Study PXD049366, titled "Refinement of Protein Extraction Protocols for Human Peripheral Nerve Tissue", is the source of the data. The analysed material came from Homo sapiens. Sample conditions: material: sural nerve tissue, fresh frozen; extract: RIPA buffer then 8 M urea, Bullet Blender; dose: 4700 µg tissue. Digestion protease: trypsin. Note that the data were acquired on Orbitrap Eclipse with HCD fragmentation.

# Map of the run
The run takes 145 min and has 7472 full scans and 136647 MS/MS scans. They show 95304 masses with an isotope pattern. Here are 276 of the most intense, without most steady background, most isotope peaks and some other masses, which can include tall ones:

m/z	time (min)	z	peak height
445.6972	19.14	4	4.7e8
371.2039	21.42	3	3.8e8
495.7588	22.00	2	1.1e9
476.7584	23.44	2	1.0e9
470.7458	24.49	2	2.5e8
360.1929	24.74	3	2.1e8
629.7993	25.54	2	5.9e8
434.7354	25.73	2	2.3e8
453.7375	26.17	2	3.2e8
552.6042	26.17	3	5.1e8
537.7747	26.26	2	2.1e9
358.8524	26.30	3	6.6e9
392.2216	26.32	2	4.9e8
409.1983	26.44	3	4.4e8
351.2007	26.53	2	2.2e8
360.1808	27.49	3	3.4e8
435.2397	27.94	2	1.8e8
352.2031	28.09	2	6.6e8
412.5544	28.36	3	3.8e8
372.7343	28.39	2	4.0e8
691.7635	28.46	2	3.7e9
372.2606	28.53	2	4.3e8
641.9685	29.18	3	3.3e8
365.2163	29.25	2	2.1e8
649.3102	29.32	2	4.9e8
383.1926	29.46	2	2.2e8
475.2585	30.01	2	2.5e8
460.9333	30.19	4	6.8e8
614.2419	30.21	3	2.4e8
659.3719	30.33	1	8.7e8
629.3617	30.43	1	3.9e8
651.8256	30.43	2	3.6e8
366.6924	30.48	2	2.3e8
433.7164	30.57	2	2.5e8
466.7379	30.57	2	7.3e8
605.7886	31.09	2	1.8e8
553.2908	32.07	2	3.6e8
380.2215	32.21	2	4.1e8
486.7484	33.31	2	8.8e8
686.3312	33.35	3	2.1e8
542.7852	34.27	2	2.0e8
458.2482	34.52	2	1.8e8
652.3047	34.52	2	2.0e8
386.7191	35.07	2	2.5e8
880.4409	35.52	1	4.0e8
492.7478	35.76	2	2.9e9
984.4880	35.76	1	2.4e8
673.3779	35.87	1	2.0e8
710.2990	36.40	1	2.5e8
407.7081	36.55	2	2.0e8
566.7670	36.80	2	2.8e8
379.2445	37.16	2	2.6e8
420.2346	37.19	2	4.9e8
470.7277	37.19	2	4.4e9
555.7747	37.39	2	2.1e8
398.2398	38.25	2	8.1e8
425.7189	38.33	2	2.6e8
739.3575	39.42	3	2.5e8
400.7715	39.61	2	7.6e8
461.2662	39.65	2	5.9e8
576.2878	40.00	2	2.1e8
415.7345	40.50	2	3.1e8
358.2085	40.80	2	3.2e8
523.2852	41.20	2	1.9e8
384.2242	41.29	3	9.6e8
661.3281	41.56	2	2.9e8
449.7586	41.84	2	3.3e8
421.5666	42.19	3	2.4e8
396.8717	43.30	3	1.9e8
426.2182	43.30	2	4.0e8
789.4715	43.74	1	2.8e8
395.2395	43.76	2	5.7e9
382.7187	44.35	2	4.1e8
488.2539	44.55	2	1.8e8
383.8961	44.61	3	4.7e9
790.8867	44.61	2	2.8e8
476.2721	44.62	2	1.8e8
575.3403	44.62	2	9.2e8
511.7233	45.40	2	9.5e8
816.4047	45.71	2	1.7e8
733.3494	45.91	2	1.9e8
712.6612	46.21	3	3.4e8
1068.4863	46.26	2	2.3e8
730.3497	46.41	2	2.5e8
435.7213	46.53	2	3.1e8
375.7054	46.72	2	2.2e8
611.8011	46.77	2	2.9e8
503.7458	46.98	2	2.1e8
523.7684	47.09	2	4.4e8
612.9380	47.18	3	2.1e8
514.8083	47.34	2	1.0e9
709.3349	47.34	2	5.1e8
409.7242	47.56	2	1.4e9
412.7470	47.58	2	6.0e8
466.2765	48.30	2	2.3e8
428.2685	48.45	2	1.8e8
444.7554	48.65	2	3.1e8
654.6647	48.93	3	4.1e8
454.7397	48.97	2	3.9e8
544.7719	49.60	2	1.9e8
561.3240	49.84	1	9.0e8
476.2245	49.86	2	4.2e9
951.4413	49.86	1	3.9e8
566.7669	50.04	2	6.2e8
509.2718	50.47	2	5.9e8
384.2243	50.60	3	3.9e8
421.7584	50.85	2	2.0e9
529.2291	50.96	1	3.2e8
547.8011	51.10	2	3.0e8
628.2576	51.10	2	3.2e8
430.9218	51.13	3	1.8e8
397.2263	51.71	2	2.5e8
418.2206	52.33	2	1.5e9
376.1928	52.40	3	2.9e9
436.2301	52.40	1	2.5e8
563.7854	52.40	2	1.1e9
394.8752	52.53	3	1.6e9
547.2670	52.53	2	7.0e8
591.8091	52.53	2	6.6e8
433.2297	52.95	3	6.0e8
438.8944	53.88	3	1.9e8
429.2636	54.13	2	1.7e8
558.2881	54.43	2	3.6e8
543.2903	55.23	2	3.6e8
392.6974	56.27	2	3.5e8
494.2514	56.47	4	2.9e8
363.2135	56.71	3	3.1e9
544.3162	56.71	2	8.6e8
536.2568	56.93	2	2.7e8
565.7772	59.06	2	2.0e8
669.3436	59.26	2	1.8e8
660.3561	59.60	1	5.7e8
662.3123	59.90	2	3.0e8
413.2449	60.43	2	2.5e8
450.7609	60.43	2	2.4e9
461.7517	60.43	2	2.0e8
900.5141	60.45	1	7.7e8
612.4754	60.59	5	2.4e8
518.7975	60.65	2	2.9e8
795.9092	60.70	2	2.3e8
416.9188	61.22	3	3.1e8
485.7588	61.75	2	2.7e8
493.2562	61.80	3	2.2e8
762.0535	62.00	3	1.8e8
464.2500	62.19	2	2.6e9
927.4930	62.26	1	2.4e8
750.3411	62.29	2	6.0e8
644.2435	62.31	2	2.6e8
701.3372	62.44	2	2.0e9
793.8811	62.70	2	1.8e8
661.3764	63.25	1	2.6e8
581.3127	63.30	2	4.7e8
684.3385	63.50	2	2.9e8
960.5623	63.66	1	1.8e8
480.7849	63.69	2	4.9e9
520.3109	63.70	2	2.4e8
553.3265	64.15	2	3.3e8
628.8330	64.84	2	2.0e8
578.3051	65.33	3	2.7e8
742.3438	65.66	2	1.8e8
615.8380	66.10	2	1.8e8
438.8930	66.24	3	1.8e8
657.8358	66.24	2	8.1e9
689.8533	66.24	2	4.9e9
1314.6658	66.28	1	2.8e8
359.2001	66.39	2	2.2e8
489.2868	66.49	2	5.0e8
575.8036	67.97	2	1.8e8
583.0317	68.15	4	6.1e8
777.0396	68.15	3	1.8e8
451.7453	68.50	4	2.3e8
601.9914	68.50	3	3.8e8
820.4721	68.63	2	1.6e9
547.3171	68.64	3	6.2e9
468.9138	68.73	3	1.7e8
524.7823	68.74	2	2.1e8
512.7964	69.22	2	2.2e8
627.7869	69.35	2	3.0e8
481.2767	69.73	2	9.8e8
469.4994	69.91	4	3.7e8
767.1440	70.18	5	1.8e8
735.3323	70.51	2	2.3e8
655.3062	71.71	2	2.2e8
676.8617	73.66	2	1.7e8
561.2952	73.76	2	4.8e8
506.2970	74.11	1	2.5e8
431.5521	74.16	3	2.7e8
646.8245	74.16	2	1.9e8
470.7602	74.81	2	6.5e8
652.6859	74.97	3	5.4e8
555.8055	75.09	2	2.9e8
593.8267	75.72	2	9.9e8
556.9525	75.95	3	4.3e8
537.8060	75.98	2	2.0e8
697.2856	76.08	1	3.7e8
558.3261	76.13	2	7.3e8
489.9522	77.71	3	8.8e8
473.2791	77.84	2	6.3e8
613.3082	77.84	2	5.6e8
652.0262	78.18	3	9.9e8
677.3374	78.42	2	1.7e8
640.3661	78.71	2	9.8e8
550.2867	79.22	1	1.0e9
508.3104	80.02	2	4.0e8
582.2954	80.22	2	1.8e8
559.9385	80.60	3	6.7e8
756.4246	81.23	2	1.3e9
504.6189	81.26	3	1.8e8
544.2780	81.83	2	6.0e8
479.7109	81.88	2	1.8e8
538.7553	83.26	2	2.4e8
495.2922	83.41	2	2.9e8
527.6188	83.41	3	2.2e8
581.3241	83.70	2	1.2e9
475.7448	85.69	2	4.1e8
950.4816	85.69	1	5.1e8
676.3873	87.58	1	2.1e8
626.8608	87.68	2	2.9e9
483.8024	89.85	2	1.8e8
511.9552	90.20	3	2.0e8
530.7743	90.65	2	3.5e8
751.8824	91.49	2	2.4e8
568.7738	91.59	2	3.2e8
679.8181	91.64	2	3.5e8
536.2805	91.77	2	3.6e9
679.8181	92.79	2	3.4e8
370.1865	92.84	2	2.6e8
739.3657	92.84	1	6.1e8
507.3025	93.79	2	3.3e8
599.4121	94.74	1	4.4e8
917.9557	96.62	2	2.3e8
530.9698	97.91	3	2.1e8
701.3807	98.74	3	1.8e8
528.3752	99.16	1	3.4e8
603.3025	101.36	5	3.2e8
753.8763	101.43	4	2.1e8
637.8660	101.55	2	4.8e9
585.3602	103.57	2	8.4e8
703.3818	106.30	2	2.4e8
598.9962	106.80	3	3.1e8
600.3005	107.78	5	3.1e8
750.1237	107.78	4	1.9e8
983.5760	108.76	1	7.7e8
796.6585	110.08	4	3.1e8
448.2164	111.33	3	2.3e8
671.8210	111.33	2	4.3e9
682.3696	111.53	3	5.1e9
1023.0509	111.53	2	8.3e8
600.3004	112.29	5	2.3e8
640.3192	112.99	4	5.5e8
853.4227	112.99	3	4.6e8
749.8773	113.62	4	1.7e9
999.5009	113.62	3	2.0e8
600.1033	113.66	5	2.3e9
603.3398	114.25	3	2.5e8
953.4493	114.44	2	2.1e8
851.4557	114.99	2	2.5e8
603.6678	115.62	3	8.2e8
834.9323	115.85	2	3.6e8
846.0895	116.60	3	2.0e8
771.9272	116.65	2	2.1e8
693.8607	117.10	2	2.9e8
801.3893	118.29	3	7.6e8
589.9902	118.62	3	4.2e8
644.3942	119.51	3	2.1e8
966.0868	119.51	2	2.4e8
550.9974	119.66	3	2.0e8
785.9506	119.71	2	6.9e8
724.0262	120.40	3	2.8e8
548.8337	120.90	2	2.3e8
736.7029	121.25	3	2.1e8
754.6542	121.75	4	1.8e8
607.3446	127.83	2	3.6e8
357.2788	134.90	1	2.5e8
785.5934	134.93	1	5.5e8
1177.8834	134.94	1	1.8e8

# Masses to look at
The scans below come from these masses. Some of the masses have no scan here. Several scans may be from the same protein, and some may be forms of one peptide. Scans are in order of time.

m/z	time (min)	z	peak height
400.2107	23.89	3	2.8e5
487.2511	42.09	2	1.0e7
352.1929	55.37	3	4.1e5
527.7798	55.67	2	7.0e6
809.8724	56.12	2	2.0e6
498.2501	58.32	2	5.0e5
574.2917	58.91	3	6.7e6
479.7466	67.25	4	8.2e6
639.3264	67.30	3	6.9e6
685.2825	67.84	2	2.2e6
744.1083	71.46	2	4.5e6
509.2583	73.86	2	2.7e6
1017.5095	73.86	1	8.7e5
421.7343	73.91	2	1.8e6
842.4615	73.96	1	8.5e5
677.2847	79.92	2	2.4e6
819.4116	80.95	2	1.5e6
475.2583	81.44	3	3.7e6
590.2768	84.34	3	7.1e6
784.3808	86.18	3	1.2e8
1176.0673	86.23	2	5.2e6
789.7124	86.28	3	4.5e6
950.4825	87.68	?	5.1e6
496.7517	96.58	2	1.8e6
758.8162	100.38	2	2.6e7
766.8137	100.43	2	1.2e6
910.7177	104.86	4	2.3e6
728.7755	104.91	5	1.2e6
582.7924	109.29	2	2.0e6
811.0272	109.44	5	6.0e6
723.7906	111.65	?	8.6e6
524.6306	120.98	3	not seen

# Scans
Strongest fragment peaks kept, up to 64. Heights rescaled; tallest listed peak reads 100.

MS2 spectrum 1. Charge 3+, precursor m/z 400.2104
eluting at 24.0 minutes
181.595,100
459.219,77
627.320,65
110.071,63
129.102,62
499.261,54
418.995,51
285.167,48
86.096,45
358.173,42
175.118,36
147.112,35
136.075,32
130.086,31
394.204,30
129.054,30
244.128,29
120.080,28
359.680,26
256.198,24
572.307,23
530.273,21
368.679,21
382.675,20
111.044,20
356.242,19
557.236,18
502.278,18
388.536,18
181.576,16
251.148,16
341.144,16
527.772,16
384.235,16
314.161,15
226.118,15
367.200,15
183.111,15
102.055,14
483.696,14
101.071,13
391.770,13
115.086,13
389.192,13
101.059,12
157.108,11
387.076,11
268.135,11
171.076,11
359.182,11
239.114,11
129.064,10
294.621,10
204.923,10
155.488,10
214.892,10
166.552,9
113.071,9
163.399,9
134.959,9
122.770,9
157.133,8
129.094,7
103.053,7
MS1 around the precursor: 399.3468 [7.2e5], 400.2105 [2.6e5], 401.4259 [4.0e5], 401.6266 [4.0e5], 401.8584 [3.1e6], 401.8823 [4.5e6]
Leading candidate: RQVDQLTND(-h2o)K - good
Ion assignments:
  147.112 y1
  244.128 y2
  358.173 y3
  459.219 y4
  572.307 y5
  285.167 b2
  384.235 b3
  499.261 b4
  627.320 b5
  314.161 b5^2+
  129.102 y1-18
  130.086 y1-17
  226.118 y2-18
  341.144 y3-17
  171.076 y3-17^2+
  356.242 a3
  394.204 prec-18^3+
  86.096 immonium L/I
  101.071 immonium Q

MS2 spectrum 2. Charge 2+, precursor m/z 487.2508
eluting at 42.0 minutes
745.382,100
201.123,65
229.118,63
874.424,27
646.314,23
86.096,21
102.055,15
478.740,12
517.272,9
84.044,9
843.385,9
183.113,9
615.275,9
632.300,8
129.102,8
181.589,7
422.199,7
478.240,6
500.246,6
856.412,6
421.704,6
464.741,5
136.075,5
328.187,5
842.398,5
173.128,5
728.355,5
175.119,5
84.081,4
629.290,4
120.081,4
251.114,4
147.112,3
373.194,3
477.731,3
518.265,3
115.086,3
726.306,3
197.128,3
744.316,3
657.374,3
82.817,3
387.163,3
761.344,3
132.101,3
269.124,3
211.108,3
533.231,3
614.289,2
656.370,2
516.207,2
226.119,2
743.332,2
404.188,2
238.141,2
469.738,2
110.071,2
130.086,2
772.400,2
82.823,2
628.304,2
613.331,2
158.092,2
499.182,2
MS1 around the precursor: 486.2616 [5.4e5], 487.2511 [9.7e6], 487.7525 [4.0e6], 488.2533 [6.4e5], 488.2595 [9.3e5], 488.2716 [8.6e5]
Leading candidate: VEVERDNL - firm
Ion assignments:
  132.101 y1
  517.272 y4
  646.314 y5
  745.382 y6
  373.194 y6^2+
  874.424 y7
  229.118 b2
  328.187 b3
  613.331 b5
  728.355 b6
  842.398 b7
  421.704 b7^2+
  500.246 y4-17
  628.304 y5-18
  629.290 y5-17
  856.412 y7-18
  211.108 b2-18
  201.123 a2
  478.240 prec-18^2+
  478.740 prec-17^2+
  84.044 immonium E-18
  86.096 immonium L/I
  102.055 immonium E

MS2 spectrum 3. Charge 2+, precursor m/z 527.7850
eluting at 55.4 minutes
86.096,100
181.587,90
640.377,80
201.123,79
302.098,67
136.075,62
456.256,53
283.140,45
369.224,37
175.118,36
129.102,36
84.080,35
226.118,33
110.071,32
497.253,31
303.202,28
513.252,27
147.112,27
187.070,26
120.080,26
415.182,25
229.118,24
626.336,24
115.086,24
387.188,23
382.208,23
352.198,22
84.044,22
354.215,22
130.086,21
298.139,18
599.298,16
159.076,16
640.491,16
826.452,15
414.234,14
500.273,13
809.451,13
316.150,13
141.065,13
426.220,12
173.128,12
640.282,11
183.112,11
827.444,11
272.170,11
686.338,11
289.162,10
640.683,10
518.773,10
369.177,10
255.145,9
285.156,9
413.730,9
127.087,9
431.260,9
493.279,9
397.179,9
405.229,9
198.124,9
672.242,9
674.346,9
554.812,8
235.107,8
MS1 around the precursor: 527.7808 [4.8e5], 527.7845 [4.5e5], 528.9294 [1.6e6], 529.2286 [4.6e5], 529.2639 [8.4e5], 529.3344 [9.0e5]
Leading candidate: DLSLLSHGGR - firm
Ion assignments:
  175.118 y1
  289.162 y3
  426.220 y4
  513.252 y5
  626.336 y6
  826.452 y8
  413.730 y8^2+
  229.118 b2
  316.150 b3
  298.139 b3-18
  201.123 a2
  86.096 immonium L/I
  110.071 immonium H
Looks chimeric with: ADDILASPPR/2 at m/z 527.78, with b2 187.070, y2 272.170, b3 302.098, y3 369.224, b4 415.182, y4 456.256, y6 640.377, b7 686.338

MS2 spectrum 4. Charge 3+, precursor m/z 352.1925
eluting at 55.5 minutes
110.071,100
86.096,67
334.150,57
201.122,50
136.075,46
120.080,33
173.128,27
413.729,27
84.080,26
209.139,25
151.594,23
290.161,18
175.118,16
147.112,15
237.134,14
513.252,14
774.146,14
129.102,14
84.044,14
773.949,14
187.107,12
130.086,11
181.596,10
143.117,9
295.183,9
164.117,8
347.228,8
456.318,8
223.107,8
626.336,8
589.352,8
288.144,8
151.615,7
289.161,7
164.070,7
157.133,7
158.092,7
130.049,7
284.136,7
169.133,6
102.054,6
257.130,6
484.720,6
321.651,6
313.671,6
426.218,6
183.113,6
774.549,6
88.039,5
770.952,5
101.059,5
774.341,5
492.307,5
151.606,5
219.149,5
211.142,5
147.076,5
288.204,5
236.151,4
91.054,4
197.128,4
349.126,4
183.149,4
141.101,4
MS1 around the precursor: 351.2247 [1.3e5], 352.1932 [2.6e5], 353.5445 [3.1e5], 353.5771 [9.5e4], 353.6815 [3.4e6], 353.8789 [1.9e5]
Same neutral mass as scan 3, in a different charge state and at about the same time. Recurring here: scan 3's y1, y3, y4, y5, y6 and y8^2+.
Leading candidate: DLSLLSHGGR - firm
Ion assignments:
  175.118 y1
  289.161 y3
  426.218 y4
  513.252 y5
  257.130 y5^2+
  626.336 y6
  313.671 y6^2+
  413.729 y8^2+
  158.092 y1-17
  88.039 a1
  201.122 a2
  86.096 immonium L/I
  110.071 immonium H

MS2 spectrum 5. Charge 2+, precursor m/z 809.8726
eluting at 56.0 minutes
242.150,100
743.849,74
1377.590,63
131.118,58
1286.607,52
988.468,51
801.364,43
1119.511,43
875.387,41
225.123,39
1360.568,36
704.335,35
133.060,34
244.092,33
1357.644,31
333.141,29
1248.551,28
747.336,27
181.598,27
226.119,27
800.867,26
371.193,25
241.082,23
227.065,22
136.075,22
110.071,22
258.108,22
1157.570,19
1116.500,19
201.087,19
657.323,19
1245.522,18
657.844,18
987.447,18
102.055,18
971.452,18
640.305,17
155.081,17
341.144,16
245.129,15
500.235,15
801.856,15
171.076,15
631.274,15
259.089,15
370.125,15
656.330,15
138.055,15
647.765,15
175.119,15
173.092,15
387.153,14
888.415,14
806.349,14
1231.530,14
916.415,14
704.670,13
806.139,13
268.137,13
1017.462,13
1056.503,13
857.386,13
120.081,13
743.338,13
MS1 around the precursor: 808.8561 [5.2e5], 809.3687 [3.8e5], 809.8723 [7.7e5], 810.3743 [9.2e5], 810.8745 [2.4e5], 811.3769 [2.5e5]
Leading candidate: LQEEMLQREEAEN - firm
Ion assignments:
  133.060 y1
  333.141 y3
  747.336 y6
  875.387 y7
  988.468 y8
  1119.511 y9
  1248.551 y10
  1377.590 y11
  242.150 b2
  371.193 b3
  500.235 b4
  631.274 b5
  1157.570 b9
  1286.607 b10
  1357.644 b11
  743.849 b12^2+
  244.092 y2-18
  857.386 y7-18
  971.452 y8-17
  1231.530 y10-17
  1360.568 y11-17
  225.123 b2-17
  800.867 prec-18^2+
  801.364 prec-17^2+
  173.092 int. EA-28
  201.087 int. EA
  258.108 int. QE
  387.153 int. QEE
  102.055 immonium E

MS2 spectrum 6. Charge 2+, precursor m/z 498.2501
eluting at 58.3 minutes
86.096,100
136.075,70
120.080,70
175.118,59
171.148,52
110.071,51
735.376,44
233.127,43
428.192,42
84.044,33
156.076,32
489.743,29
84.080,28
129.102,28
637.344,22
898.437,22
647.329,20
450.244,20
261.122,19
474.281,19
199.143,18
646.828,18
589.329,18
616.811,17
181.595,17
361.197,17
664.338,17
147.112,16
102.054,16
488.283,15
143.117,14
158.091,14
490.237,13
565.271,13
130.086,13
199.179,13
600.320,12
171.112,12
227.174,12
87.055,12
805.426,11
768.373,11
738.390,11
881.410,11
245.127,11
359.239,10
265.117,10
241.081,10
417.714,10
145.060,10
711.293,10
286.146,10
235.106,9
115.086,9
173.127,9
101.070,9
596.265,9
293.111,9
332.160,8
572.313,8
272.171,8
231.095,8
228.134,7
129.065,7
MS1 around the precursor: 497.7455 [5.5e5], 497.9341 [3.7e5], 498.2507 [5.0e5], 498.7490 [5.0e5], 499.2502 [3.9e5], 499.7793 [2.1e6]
Leading candidate: PYAVDFQR - firm
Ion assignments:
  175.118 y1
  450.244 y3
  565.271 y4
  664.338 y5
  735.376 y6
  898.437 y7
  261.122 b2
  332.160 b3
  158.091 y1-17
  286.146 y2-17
  881.410 y7-17
  233.127 a2
  84.044 immonium Q-17
  101.070 immonium Q
  120.080 immonium F
  136.075 immonium Y

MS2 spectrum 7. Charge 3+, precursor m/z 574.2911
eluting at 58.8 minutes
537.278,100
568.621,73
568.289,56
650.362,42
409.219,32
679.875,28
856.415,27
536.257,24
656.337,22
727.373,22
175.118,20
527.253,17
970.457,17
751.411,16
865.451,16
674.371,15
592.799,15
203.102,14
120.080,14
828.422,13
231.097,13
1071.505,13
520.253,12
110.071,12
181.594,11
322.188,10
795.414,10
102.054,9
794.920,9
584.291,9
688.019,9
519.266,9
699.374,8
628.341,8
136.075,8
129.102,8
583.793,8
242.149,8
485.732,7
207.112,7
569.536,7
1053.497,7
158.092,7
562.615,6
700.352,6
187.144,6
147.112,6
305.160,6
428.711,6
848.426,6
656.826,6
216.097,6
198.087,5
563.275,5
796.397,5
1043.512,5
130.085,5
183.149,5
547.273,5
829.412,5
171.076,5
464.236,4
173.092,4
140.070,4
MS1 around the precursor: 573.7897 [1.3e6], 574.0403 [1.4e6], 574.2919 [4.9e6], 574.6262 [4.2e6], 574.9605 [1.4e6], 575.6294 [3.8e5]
Leading candidate: LQREEAENTLQSFR - firm
Ion assignments:
  175.118 y1
  322.188 y2
  409.219 y3
  537.278 y4
  650.362 y5
  751.411 y6
  865.451 y7
  242.149 b2
  656.337 b5
  727.373 b6
  856.415 b7
  428.711 b7^2+
  970.457 b8
  485.732 b8^2+
  1071.505 b9
  536.257 b9^2+
  592.799 b10^2+
  656.826 b11^2+
  158.092 y1-17
  305.160 y2-17
  519.266 y4-18
  520.253 y4-17
  848.426 y7-17
  1053.497 b9-18
  527.253 b9-18^2+
  583.793 b10-18^2+
  584.291 b10-17^2+
  628.341 a5
  699.374 a6
  828.422 a7
  1043.512 a9
  568.289 prec-18^3+
  568.621 prec-17^3+
  198.087 int. NT-18
  216.097 int. NT
  102.054 immonium E
  120.080 immonium F

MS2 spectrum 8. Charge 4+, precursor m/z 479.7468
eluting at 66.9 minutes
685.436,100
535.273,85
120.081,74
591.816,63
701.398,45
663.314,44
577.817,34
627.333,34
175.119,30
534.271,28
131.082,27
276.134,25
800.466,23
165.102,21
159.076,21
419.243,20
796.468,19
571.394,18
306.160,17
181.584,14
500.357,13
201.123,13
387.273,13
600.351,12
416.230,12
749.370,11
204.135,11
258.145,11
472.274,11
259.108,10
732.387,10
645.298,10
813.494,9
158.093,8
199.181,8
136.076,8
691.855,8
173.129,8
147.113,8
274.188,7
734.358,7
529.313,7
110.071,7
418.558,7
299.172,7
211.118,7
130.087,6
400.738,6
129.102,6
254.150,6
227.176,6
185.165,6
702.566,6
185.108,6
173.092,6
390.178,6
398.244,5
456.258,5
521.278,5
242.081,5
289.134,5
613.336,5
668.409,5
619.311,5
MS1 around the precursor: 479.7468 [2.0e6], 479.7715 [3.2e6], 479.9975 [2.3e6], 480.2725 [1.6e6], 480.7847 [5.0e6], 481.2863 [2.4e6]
Leading candidate: ARVEVERDNLAEDIMR - firm
Ion assignments:
  175.119 y1
  306.160 y2
  419.243 y3
  534.271 y4
  663.314 y5
  734.358 y6
  456.258 b4
  535.273 b9^2+
  591.816 b10^2+
  627.333 b11^2+
  418.558 b11^3+
  691.855 b12^2+
  749.370 b13^2+
  158.093 y1-17
  289.134 y2-17
  645.298 y5-18
  211.118 b2-17
  299.172 int. NLA

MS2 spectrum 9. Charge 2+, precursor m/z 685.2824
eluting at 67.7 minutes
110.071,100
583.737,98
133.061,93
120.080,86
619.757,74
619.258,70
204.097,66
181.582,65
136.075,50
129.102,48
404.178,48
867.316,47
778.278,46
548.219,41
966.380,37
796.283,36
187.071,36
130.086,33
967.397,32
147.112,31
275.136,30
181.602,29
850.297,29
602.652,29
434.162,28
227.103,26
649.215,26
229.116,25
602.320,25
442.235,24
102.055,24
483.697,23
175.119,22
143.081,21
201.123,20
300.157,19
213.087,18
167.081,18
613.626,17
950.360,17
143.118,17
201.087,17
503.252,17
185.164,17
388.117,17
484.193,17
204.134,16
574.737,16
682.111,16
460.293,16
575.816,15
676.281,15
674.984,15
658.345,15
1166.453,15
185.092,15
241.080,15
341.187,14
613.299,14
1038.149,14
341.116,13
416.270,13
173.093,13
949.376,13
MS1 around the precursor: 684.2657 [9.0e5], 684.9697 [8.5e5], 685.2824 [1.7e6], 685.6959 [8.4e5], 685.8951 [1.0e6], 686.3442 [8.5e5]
Leading candidate: EM(ox)EENFAVEAAN - firm
Ion assignments:
  133.061 y1
  204.097 y2
  275.136 y3
  404.178 y4
  503.252 y5
  649.215 b5
  796.283 b6
  867.316 b7
  966.380 b8
  1166.453 b10
  187.071 y2-17
  213.087 b2-64
  388.117 b3-18
  778.278 b6-18
  850.297 b7-17
  102.055 a1
  676.281 prec-18^2+
  300.157 int. AVE
  120.080 immonium F

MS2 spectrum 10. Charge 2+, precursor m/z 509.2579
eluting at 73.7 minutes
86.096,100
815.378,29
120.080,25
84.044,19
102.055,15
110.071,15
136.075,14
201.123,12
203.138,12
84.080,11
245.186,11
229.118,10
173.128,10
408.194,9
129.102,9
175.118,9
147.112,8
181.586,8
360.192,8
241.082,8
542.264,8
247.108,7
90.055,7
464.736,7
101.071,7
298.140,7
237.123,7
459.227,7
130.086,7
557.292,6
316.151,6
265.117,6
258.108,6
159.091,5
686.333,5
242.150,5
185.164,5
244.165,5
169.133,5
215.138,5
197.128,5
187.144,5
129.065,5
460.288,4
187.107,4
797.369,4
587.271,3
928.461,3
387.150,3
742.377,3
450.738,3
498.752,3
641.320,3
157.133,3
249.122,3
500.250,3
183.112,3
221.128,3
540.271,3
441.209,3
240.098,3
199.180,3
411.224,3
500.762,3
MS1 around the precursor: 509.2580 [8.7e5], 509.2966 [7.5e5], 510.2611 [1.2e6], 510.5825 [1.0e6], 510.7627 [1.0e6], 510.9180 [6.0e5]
Leading candidate: VESLQEEIA - firm
Ion assignments:
  90.055 y1
  203.138 y2
  229.118 b2
  316.151 b3
  557.292 b5
  686.333 b6
  815.378 b7
  928.461 b8
  298.140 b3-18
  411.224 b4-18
  540.271 b5-17
  797.369 b7-18
  201.123 a2
  500.250 prec-18^2+
  387.150 int. QEE
  84.044 immonium E-18
  86.096 immonium L/I
  101.071 immonium Q
  102.055 immonium E

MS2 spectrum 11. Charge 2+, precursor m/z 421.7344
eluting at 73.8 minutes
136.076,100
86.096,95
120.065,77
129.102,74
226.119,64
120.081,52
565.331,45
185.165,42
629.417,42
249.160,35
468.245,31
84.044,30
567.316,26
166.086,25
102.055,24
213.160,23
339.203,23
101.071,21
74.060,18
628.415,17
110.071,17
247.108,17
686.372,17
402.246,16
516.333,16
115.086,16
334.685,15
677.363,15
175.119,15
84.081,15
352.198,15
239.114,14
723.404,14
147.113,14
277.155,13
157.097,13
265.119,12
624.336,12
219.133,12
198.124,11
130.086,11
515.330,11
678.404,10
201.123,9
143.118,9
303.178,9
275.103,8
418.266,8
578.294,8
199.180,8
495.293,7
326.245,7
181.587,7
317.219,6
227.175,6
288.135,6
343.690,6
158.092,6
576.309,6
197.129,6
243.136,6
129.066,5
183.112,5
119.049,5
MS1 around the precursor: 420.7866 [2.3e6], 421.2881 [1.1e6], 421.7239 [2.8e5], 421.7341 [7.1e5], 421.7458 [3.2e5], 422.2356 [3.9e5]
Leading candidate: GVPQIEVT - good
Ion assignments:
  120.065 y1
  219.133 y2
  686.372 y6
  157.097 b2
  495.293 b5
  624.336 b6
  723.404 b7
  102.055 y1-18
  201.123 y2-18
  129.102 a2
  339.203 int. PQI
  468.245 int. PQIE
  567.316 int. PQIEV
  74.060 immonium T
  84.044 immonium E-18
  86.096 immonium L/I
  101.071 immonium Q

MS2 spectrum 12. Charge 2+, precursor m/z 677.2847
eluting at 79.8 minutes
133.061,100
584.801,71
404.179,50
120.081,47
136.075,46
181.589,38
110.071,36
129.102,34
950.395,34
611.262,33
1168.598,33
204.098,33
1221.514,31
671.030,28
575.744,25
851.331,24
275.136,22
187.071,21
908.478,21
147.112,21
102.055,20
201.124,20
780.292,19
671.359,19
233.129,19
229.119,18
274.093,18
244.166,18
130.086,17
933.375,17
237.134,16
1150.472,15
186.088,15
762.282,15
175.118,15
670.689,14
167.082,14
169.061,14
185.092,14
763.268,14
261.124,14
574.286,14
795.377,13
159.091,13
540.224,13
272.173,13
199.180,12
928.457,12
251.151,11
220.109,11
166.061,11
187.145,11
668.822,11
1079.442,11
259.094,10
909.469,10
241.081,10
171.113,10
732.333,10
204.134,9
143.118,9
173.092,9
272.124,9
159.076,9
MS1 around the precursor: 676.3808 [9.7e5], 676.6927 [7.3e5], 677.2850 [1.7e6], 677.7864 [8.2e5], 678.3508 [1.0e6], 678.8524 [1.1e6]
Relative to scan 9, this peptide measures about 16.00 Da lighter. Recurring here: that scan's y1, y2, y3 and y4. Moved by the same mass: scan 9's b6 to 780.292, b7 to 851.331, b8 to 950.395, b10 to 1150.472.
Leading candidate: EMEENFAVEAAN - good
Ion assignments:
  133.061 y1
  204.098 y2
  275.136 y3
  404.179 y4
  574.286 y6
  780.292 b6
  851.331 b7
  950.395 b8
  1079.442 b9
  1150.472 b10
  1221.514 b11
  186.088 y2-18
  187.071 y2-17
  762.282 b6-18
  763.268 b6-17
  933.375 b8-17
  102.055 a1
  272.124 int. EAA
  120.081 immonium F

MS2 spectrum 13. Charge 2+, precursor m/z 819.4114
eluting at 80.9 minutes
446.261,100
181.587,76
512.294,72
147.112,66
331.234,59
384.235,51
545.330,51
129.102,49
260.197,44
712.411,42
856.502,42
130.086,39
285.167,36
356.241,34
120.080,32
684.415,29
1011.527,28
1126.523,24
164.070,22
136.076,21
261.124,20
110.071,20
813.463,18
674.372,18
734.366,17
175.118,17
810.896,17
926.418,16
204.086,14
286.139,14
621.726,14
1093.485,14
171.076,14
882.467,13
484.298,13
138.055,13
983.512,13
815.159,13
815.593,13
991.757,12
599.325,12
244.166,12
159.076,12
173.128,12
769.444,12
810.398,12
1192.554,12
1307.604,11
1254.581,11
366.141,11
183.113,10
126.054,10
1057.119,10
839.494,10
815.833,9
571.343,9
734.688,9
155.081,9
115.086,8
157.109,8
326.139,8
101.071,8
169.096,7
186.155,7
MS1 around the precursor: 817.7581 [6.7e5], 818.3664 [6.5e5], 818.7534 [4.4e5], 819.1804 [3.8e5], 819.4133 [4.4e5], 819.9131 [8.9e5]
Leading candidate: RQVQSLTC(triox)EVDALK - good
Ion assignments:
  147.112 y1
  260.197 y2
  331.234 y3
  446.261 y4
  545.330 y5
  674.372 y6
  926.418 y8
  1126.523 y10
  1254.581 y11
  285.167 b2
  384.235 b3
  512.294 b4
  599.325 b5
  712.411 b6
  813.463 b7
  1093.485 b9
  1192.554 b10
  1307.604 b11
  129.102 y1-18
  130.086 y1-17
  356.241 a3
  484.298 a4
  684.415 a6
  810.398 prec-18^2+
  810.896 prec-17^2+
  286.139 int. VDA
  101.071 immonium Q

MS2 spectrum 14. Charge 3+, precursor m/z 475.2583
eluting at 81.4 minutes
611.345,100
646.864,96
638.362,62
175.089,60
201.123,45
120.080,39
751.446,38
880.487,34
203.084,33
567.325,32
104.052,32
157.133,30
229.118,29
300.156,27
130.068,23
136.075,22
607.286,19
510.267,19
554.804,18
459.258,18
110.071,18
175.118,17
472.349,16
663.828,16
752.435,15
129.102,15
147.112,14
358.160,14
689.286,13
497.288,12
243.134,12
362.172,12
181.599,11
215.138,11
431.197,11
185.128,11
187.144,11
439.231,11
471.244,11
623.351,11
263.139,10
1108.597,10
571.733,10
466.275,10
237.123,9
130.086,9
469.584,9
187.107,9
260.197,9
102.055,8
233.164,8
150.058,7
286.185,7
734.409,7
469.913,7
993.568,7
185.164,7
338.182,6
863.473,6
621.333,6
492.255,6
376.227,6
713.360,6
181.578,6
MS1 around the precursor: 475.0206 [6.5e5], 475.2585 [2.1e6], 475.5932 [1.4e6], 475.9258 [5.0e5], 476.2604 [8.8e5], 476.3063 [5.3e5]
Leading candidate: MALDIEIATYRK - firm
Ion assignments:
  147.112 y1
  466.275 y3
  567.325 y4
  638.362 y5
  751.446 y6
  376.227 y6^2+
  880.487 y7
  993.568 y8
  497.288 y8^2+
  1108.597 y9
  554.804 y9^2+
  611.345 y10^2+
  646.864 y11^2+
  203.084 b2
  431.197 b4
  129.102 y1-18
  130.086 y1-17
  286.185 y2-17
  621.333 y5-17
  175.089 a2
  469.584 prec-17^3+
  157.133 int. AL-28
  185.128 int. AL
  201.123 int. LD-28
  215.138 int. IE-28
  229.118 int. LD
  243.134 int. IE
  300.156 int. ALD
  358.160 int. DIE
  471.244 int. LDIE
  492.255 int. ATYR
  102.055 immonium E
  104.052 immonium M
  136.075 immonium Y

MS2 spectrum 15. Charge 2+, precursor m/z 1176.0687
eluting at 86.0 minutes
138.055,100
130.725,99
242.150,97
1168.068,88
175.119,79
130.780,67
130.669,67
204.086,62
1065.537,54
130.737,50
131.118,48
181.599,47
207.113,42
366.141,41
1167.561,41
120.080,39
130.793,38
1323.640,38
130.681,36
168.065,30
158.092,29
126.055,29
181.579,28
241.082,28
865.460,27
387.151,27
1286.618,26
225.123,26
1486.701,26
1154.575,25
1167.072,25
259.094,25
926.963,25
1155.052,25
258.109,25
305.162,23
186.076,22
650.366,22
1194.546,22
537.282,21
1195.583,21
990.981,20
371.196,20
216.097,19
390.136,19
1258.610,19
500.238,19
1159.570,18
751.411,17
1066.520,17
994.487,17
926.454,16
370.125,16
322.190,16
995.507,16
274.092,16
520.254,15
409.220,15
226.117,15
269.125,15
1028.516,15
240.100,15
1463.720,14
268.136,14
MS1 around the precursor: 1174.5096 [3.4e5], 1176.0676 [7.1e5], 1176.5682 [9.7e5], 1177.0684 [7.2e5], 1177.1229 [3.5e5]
Compared with scan 7, this peptide measures about 630.27 Da heavier. Shared peaks include that scan's b2, y1, y2, y3, y4, y5, y6 and y7. Moved by the same mass: scan 7's b5 to 1286.618 (b10 here), b7 to 1486.701 (b12 here).
Leading candidate: LQEEMLQREEAENTLQSFR - firm
Ion assignments:
  175.119 y1
  322.190 y2
  409.220 y3
  537.282 y4
  650.366 y5
  751.411 y6
  865.460 y7
  994.487 y8
  1065.537 y9
  1323.640 y11
  926.454 y15^2+
  990.981 y16^2+
  242.150 b2
  371.196 b3
  500.238 b4
  1028.516 b8
  1286.618 b10
  1486.701 b12
  158.092 y1-17
  305.162 y2-17
  520.254 y4-17
  225.123 b2-17
  1258.610 a10
  1167.072 prec-18^2+
  1167.561 prec-17^2+
  387.151 int. QEE
  390.136 int. EEM
  120.080 immonium F
  926.963 y15^2+ iso1
  1168.068 prec-17^2+ iso1

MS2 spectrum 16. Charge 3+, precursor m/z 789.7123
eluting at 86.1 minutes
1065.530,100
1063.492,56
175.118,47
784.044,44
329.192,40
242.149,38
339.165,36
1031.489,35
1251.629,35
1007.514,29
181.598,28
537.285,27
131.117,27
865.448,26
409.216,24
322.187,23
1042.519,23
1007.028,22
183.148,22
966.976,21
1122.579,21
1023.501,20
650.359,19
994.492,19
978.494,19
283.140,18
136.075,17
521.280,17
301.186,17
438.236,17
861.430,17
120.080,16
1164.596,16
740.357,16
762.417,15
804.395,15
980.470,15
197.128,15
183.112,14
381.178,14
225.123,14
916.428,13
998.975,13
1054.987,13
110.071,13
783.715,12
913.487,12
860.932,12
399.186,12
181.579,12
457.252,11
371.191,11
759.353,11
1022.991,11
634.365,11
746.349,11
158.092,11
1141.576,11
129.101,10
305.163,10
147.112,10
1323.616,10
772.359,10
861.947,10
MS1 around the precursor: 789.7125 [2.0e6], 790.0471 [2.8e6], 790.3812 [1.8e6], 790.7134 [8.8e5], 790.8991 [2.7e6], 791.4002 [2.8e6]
Relative to scan 15, this peptide measures about 15.99 Da heavier. Recurring here: scan 15's y1, y2, y3, y5, y7, y8, y9 and y11. Shifted by that mass, divided by the ion's charge: that scan's y16^2+ to 998.975.
Leading candidate: LQEEM(ox)LQREEAENTLQSFR - firm
Ion assignments:
  175.118 y1
  322.187 y2
  409.216 y3
  650.359 y5
  865.448 y7
  994.492 y8
  1065.530 y9
  1323.616 y11
  740.357 y12^2+
  804.395 y13^2+
  860.932 y14^2+
  998.975 y16^2+
  1063.492 y17^2+
  242.149 b2
  371.191 b3
  158.092 y1-17
  305.163 y2-17
  966.976 y16-64^2+
  1031.489 y17-64^2+
  1054.987 y17-17^2+
  225.123 b2-17
  783.715 prec-18^3+
  784.044 prec-17^3+
  120.080 immonium F
  861.430 y14^2+ iso1

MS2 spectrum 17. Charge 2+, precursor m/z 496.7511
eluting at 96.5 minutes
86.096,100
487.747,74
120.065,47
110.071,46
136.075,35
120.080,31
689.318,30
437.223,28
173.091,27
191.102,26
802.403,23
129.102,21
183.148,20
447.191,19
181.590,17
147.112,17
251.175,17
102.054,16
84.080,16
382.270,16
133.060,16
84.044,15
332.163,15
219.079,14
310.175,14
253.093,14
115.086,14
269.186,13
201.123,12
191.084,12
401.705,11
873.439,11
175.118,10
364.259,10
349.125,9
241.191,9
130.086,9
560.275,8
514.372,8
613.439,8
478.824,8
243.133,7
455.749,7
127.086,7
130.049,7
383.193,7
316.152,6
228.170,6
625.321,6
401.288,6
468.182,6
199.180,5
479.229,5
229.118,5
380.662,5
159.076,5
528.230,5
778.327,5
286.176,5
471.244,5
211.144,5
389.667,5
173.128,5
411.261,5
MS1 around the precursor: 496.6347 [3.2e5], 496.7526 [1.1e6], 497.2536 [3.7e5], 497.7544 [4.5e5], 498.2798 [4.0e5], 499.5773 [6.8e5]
Leading candidate: M(ox)ALDIEIAT - firm
Ion assignments:
  120.065 y1
  191.102 y2
  219.079 b2
  332.163 b3
  447.191 b4
  560.275 b5
  689.318 b6
  802.403 b7
  873.439 b8
  102.054 y1-18
  173.091 y2-18
  286.176 y3-18
  383.193 b4-64
  625.321 b6-64
  191.084 a2
  487.747 prec-18^2+
  201.123 int. LD-28
  229.118 int. LD
  243.133 int. IE
  471.244 int. LDIE
  84.044 immonium E-18
  86.096 immonium L/I

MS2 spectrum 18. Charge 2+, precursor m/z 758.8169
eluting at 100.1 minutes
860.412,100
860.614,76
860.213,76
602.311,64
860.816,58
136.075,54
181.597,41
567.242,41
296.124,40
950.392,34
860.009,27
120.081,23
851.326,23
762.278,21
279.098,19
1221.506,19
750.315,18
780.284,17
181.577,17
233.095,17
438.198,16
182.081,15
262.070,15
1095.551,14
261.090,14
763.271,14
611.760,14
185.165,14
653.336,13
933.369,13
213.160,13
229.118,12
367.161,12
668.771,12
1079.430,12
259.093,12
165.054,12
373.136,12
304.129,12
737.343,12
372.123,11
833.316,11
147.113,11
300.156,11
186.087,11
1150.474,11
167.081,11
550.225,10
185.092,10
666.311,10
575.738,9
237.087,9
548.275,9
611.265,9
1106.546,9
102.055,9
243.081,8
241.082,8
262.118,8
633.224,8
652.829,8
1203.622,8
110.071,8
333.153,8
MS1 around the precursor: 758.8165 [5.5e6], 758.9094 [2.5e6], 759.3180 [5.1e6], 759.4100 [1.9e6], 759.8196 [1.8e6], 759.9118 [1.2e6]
Relative to scan 12, this peptide measures about 163.06 Da heavier. Recurring here: that scan's b6, b7, b8, b9, b10 and b11. Shifted by that mass: that scan's y1 to 296.124 (y2 here), y2 to 367.161 (y3 here), y3 to 438.198 (y4 here), y4 to 567.242 (y5 here), y6 to 737.343 (y7 here).
Leading candidate: EMEENFAVEAANY - firm
Ion assignments:
  182.081 y1
  296.124 y2
  367.161 y3
  438.198 y4
  567.242 y5
  666.311 y6
  737.343 y7
  261.090 b2
  633.224 b5
  780.284 b6
  851.326 b7
  950.392 b8
  1079.430 b9
  1150.474 b10
  1221.506 b11
  279.098 y2-17
  243.081 b2-18
  372.123 b3-18
  762.278 b6-18
  763.271 b6-17
  833.316 b7-18
  933.369 b8-17
  102.055 a1
  233.095 a2
  186.087 int. AN
  229.118 int. VE
  241.082 int. EE-18
  259.093 int. EE
  262.118 int. NF
  300.156 int. AVE
  333.153 int. NFA
  373.136 int. EEN
  120.081 immonium F
  136.075 immonium Y

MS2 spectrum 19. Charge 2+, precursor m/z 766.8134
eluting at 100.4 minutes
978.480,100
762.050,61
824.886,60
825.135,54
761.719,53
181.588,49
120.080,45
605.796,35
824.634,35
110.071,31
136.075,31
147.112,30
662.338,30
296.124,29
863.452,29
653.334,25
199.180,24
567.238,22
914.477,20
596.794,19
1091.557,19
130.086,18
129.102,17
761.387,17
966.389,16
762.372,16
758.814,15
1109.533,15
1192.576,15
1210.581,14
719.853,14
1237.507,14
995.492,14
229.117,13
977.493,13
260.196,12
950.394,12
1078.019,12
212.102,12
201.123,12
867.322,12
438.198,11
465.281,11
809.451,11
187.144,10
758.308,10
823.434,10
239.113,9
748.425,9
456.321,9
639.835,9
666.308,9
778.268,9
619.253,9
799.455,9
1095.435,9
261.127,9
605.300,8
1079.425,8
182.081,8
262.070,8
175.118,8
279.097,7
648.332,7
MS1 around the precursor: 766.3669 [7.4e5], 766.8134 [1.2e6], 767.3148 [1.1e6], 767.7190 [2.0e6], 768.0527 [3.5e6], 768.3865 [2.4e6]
Compared with scan 18, the neutral mass is about 15.99 Da heavier. Shared peaks include that scan's y1, y2, y4, y5 and y6. Moved by the same mass: that scan's b7 to 867.322, b8 to 966.389, b9 to 1095.435, b11 to 1237.507.
Leading candidate: EM(ox)EENFAVEAANY - fair
Ion assignments:
  182.081 y1
  296.124 y2
  438.198 y4
  567.238 y5
  666.308 y6
  867.322 b7
  966.389 b8
  1095.435 b9
  1237.507 b11
  279.097 y2-17
  778.268 b6-18
  758.308 prec-17^2+
  120.080 immonium F
  136.075 immonium Y
  758.814 prec-17^2+ iso1

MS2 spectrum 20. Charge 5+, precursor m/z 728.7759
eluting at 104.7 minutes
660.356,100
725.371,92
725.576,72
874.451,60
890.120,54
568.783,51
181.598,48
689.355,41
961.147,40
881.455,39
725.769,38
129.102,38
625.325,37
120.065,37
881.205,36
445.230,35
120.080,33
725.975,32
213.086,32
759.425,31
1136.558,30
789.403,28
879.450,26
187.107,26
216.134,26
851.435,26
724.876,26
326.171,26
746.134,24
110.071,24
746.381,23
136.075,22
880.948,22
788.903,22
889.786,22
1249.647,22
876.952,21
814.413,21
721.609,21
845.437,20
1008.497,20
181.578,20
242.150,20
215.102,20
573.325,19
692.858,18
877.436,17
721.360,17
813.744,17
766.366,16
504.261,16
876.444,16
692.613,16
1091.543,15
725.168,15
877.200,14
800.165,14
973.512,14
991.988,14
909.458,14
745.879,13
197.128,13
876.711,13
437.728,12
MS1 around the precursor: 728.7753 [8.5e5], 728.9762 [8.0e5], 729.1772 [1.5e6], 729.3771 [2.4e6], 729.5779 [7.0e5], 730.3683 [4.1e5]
Leading candidate: KLHEEEIQELQAQIQEQHVQIDVDVSKPDLT - firm
Ion assignments:
  120.065 y1
  445.230 y4
  573.325 y5
  660.356 y6
  759.425 y7
  874.451 y8
  437.728 y8^2+
  973.512 y9
  766.366 b6
  879.450 b7
  504.261 b8^2+
  1136.558 b9
  568.783 b9^2+
  1249.647 b10
  625.325 b10^2+
  689.355 b11^2+
  724.876 b12^2+
  788.903 b13^2+
  845.437 b14^2+
  813.744 b20^3+
  851.435 b21^3+
  889.786 b22^3+
  961.147 b24^3+
  725.168 prec-18^5+
  725.371 prec-17^5+
  187.107 int. VS
  213.086 int. PD
  215.102 int. DV
  216.134 int. SK
  242.150 int. IQ
  326.171 int. PDL
  110.071 immonium H
  725.576 prec-17^5+ iso1
  789.403 b13^2+ iso1
  890.120 b22^3+ iso1

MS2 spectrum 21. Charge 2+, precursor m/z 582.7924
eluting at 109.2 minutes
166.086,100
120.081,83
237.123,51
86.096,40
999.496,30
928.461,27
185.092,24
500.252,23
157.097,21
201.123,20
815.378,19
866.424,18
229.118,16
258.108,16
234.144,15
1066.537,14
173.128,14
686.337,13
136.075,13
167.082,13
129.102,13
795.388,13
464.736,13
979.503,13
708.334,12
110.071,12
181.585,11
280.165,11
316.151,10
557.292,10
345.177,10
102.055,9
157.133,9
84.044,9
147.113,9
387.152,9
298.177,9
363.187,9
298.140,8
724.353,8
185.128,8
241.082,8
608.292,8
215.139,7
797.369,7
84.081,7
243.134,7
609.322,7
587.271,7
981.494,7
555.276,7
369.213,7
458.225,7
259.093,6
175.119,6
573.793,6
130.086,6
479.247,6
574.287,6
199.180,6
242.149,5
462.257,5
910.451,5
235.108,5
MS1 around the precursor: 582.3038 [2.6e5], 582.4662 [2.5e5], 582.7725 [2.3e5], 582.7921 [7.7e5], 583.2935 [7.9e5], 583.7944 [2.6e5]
Against scan 10, the neutral mass is about 147.07 Da heavier. The peaks in common include that scan's b2, b3, b5, b6, b7 and b8. Shifted by that mass: scan 10's y1 to 237.123 (y2 here).
Leading candidate: VESLQEEIAF - firm
Ion assignments:
  166.086 y1
  237.123 y2
  479.247 y4
  608.292 y5
  229.118 b2
  316.151 b3
  557.292 b5
  686.337 b6
  815.378 b7
  928.461 b8
  999.496 b9
  298.140 b3-18
  797.369 b7-18
  910.451 b8-18
  981.494 b9-18
  201.123 a2
  573.793 prec-18^2+
  157.133 int. IA-28
  185.128 int. IA
  215.139 int. EI-28
  241.082 int. EE-18
  242.149 int. LQ
  243.134 int. EI
  258.108 int. QE
  259.093 int. EE
  387.152 int. QEE
  458.225 int. ESLQ
  84.044 immonium E-18
  86.096 immonium L/I
  102.055 immonium E
  120.081 immonium F

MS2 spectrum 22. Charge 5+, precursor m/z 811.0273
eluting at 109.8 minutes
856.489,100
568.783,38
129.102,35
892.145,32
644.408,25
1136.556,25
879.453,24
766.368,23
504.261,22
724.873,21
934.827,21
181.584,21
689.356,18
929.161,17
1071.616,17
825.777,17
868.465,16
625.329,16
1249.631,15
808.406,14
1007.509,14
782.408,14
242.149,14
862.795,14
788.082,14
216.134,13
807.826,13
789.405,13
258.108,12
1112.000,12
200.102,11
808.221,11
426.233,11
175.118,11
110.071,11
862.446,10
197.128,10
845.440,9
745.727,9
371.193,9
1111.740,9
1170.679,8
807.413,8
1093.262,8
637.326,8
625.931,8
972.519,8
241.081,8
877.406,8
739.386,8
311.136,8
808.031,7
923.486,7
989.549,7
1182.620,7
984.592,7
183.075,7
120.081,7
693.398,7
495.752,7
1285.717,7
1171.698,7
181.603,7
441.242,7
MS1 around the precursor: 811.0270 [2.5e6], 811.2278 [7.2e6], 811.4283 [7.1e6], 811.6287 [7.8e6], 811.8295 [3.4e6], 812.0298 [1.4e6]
Against scan 20, the neutral mass is about 411.26 Da heavier. The peaks in common include that scan's b8^2+, b9, b9^2+, b10, b10^2+, b11^2+, b12^2+ and b14^2+. Moved by the same mass: scan 20's y4 to 856.489 (y8 here), y5 to 984.592 (y9 here), y6 to 1071.616 (y10 here), y7 to 1170.679 (y11 here), y8 to 1285.717 (y12 here).
Leading candidate: KLHEEEIQELQAQIQEQHVQIDVDVSKPDLTAALR - firm
Ion assignments:
  175.118 y1
  644.408 y6
  856.489 y8
  984.592 y9
  1071.616 y10
  1170.679 y11
  1285.717 y12
  788.082 y21^3+
  825.777 y22^3+
  868.465 y23^3+
  892.145 y24^3+
  934.827 y25^3+
  972.519 y26^3+
  637.326 b5
  766.368 b6
  879.453 b7
  1007.509 b8
  504.261 b8^2+
  1136.556 b9
  568.783 b9^2+
  1249.631 b10
  625.329 b10^2+
  689.356 b11^2+
  724.873 b12^2+
  845.440 b14^2+
  495.752 b8-17^2+
  807.413 prec-18^5+
  200.102 int. QA
  216.134 int. SK
  242.149 int. IQ
  258.108 int. QE
  371.193 int. EIQ
  441.242 int. LQAQ
  110.071 immonium H

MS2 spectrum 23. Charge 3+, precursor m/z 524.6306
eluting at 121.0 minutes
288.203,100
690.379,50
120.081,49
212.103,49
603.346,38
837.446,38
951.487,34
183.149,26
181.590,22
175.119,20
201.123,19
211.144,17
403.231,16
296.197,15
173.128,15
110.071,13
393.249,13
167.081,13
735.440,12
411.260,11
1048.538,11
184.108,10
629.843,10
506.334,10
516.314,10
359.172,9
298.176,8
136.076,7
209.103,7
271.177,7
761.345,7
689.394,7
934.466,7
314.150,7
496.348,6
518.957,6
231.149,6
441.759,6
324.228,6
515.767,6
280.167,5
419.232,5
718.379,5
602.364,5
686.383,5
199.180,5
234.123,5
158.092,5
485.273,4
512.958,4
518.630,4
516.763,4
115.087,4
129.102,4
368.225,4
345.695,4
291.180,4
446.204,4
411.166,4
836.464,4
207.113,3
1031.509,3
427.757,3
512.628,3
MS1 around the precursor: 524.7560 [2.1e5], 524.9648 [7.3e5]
Leading candidate: ISLPLPNFSSLN(deam)LR - firm
Ion assignments:
  175.119 y1
  288.203 y2
  403.231 y3
  516.314 y4
  603.346 y5
  690.379 y6
  345.695 y6^2+
  837.446 y7
  419.232 y7^2+
  951.487 y8
  1048.538 y9
  629.843 y11^2+
  686.383 y12^2+
  201.123 b2
  411.260 b4
  735.440 b7
  158.092 y1-17
  271.177 y2-17
  934.466 y8-17
  1031.509 y9-17
  515.767 y9-18^2+
  296.197 b3-18
  393.249 b4-18
  506.334 b5-18
  173.128 a2
  518.630 prec-18^3+
  518.957 prec-17^3+
  183.149 int. LP-28
  184.108 int. PN-28
  211.144 int. LP
  212.103 int. PN
  280.167 int. SLP-18
  298.176 int. SLP
  324.228 int. LPL
  359.172 int. PNF
  446.204 int. PNFS
  120.081 immonium F

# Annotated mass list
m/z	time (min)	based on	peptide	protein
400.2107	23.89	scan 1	RQVDQLTND(-h2o)K	VIM
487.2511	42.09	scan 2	VEVERDNL	VIM
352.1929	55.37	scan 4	DLSLLSHGGR	CRYZ
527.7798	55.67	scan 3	DLSLLSHGGR	CRYZ
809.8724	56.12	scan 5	LQEEMLQREEAEN	VIM
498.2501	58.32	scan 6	PYAVDFQR	GBE1
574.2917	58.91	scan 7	LQREEAENTLQSFR	VIM
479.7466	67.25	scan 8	ARVEVERDNLAEDIMR	VIM
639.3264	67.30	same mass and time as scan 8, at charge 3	ARVEVERDNLAEDIMR	VIM
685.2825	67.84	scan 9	EM(ox)EENFAVEAAN	VIM
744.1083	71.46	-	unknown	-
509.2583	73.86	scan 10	VESLQEEIA	VIM
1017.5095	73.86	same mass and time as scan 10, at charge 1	VESLQEEIA	VIM
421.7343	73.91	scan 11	GVPQIEVT	HSPA8 (or a close relative)
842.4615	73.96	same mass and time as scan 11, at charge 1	GVPQIEVT	HSPA8 (or a close relative)
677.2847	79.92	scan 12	EMEENFAVEAAN	VIM
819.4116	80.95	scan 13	RQVQSLTC(triox)EVDALK	VIM
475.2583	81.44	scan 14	MALDIEIATYRK	VIM (or a close relative)
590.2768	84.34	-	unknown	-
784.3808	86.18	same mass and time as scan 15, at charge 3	LQEEMLQREEAENTLQSFR	VIM
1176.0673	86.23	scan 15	LQEEMLQREEAENTLQSFR	VIM
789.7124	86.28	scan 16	LQEEM(ox)LQREEAENTLQSFR	VIM
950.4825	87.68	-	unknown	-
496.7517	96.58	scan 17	M(ox)ALDIEIAT	VIM (or a close relative)
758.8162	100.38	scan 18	EMEENFAVEAANY	VIM
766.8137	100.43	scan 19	EM(ox)EENFAVEAANY (uncertain)	VIM, if the peptide is right
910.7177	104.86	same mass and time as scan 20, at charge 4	KLHEEEIQELQAQIQEQHVQIDVDVSKPDLT	VIM
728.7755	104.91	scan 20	KLHEEEIQELQAQIQEQHVQIDVDVSKPDLT	VIM
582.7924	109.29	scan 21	VESLQEEIAF	VIM
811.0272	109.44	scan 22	KLHEEEIQELQAQIQEQHVQIDVDVSKPDLTAALR	VIM
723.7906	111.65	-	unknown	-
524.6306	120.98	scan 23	ISLPLPNFSSLN(deam)LR	VIM

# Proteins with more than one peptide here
- Scans 1, 2, 5, 7, 8, 9, 10, 12, 13, 14, 15, 16, 17, 18, 20, 21, 22 and 23: 16 peptides of Vimentin (VIM, P08670). These scans cover residues 159-184, 189-207, 224-233, 236-270, 321-334, 346-358, 391-402 and 411-424 of its 466 residues. 2 of the peptides could also come from a close relative. Scan 19 may belong here too.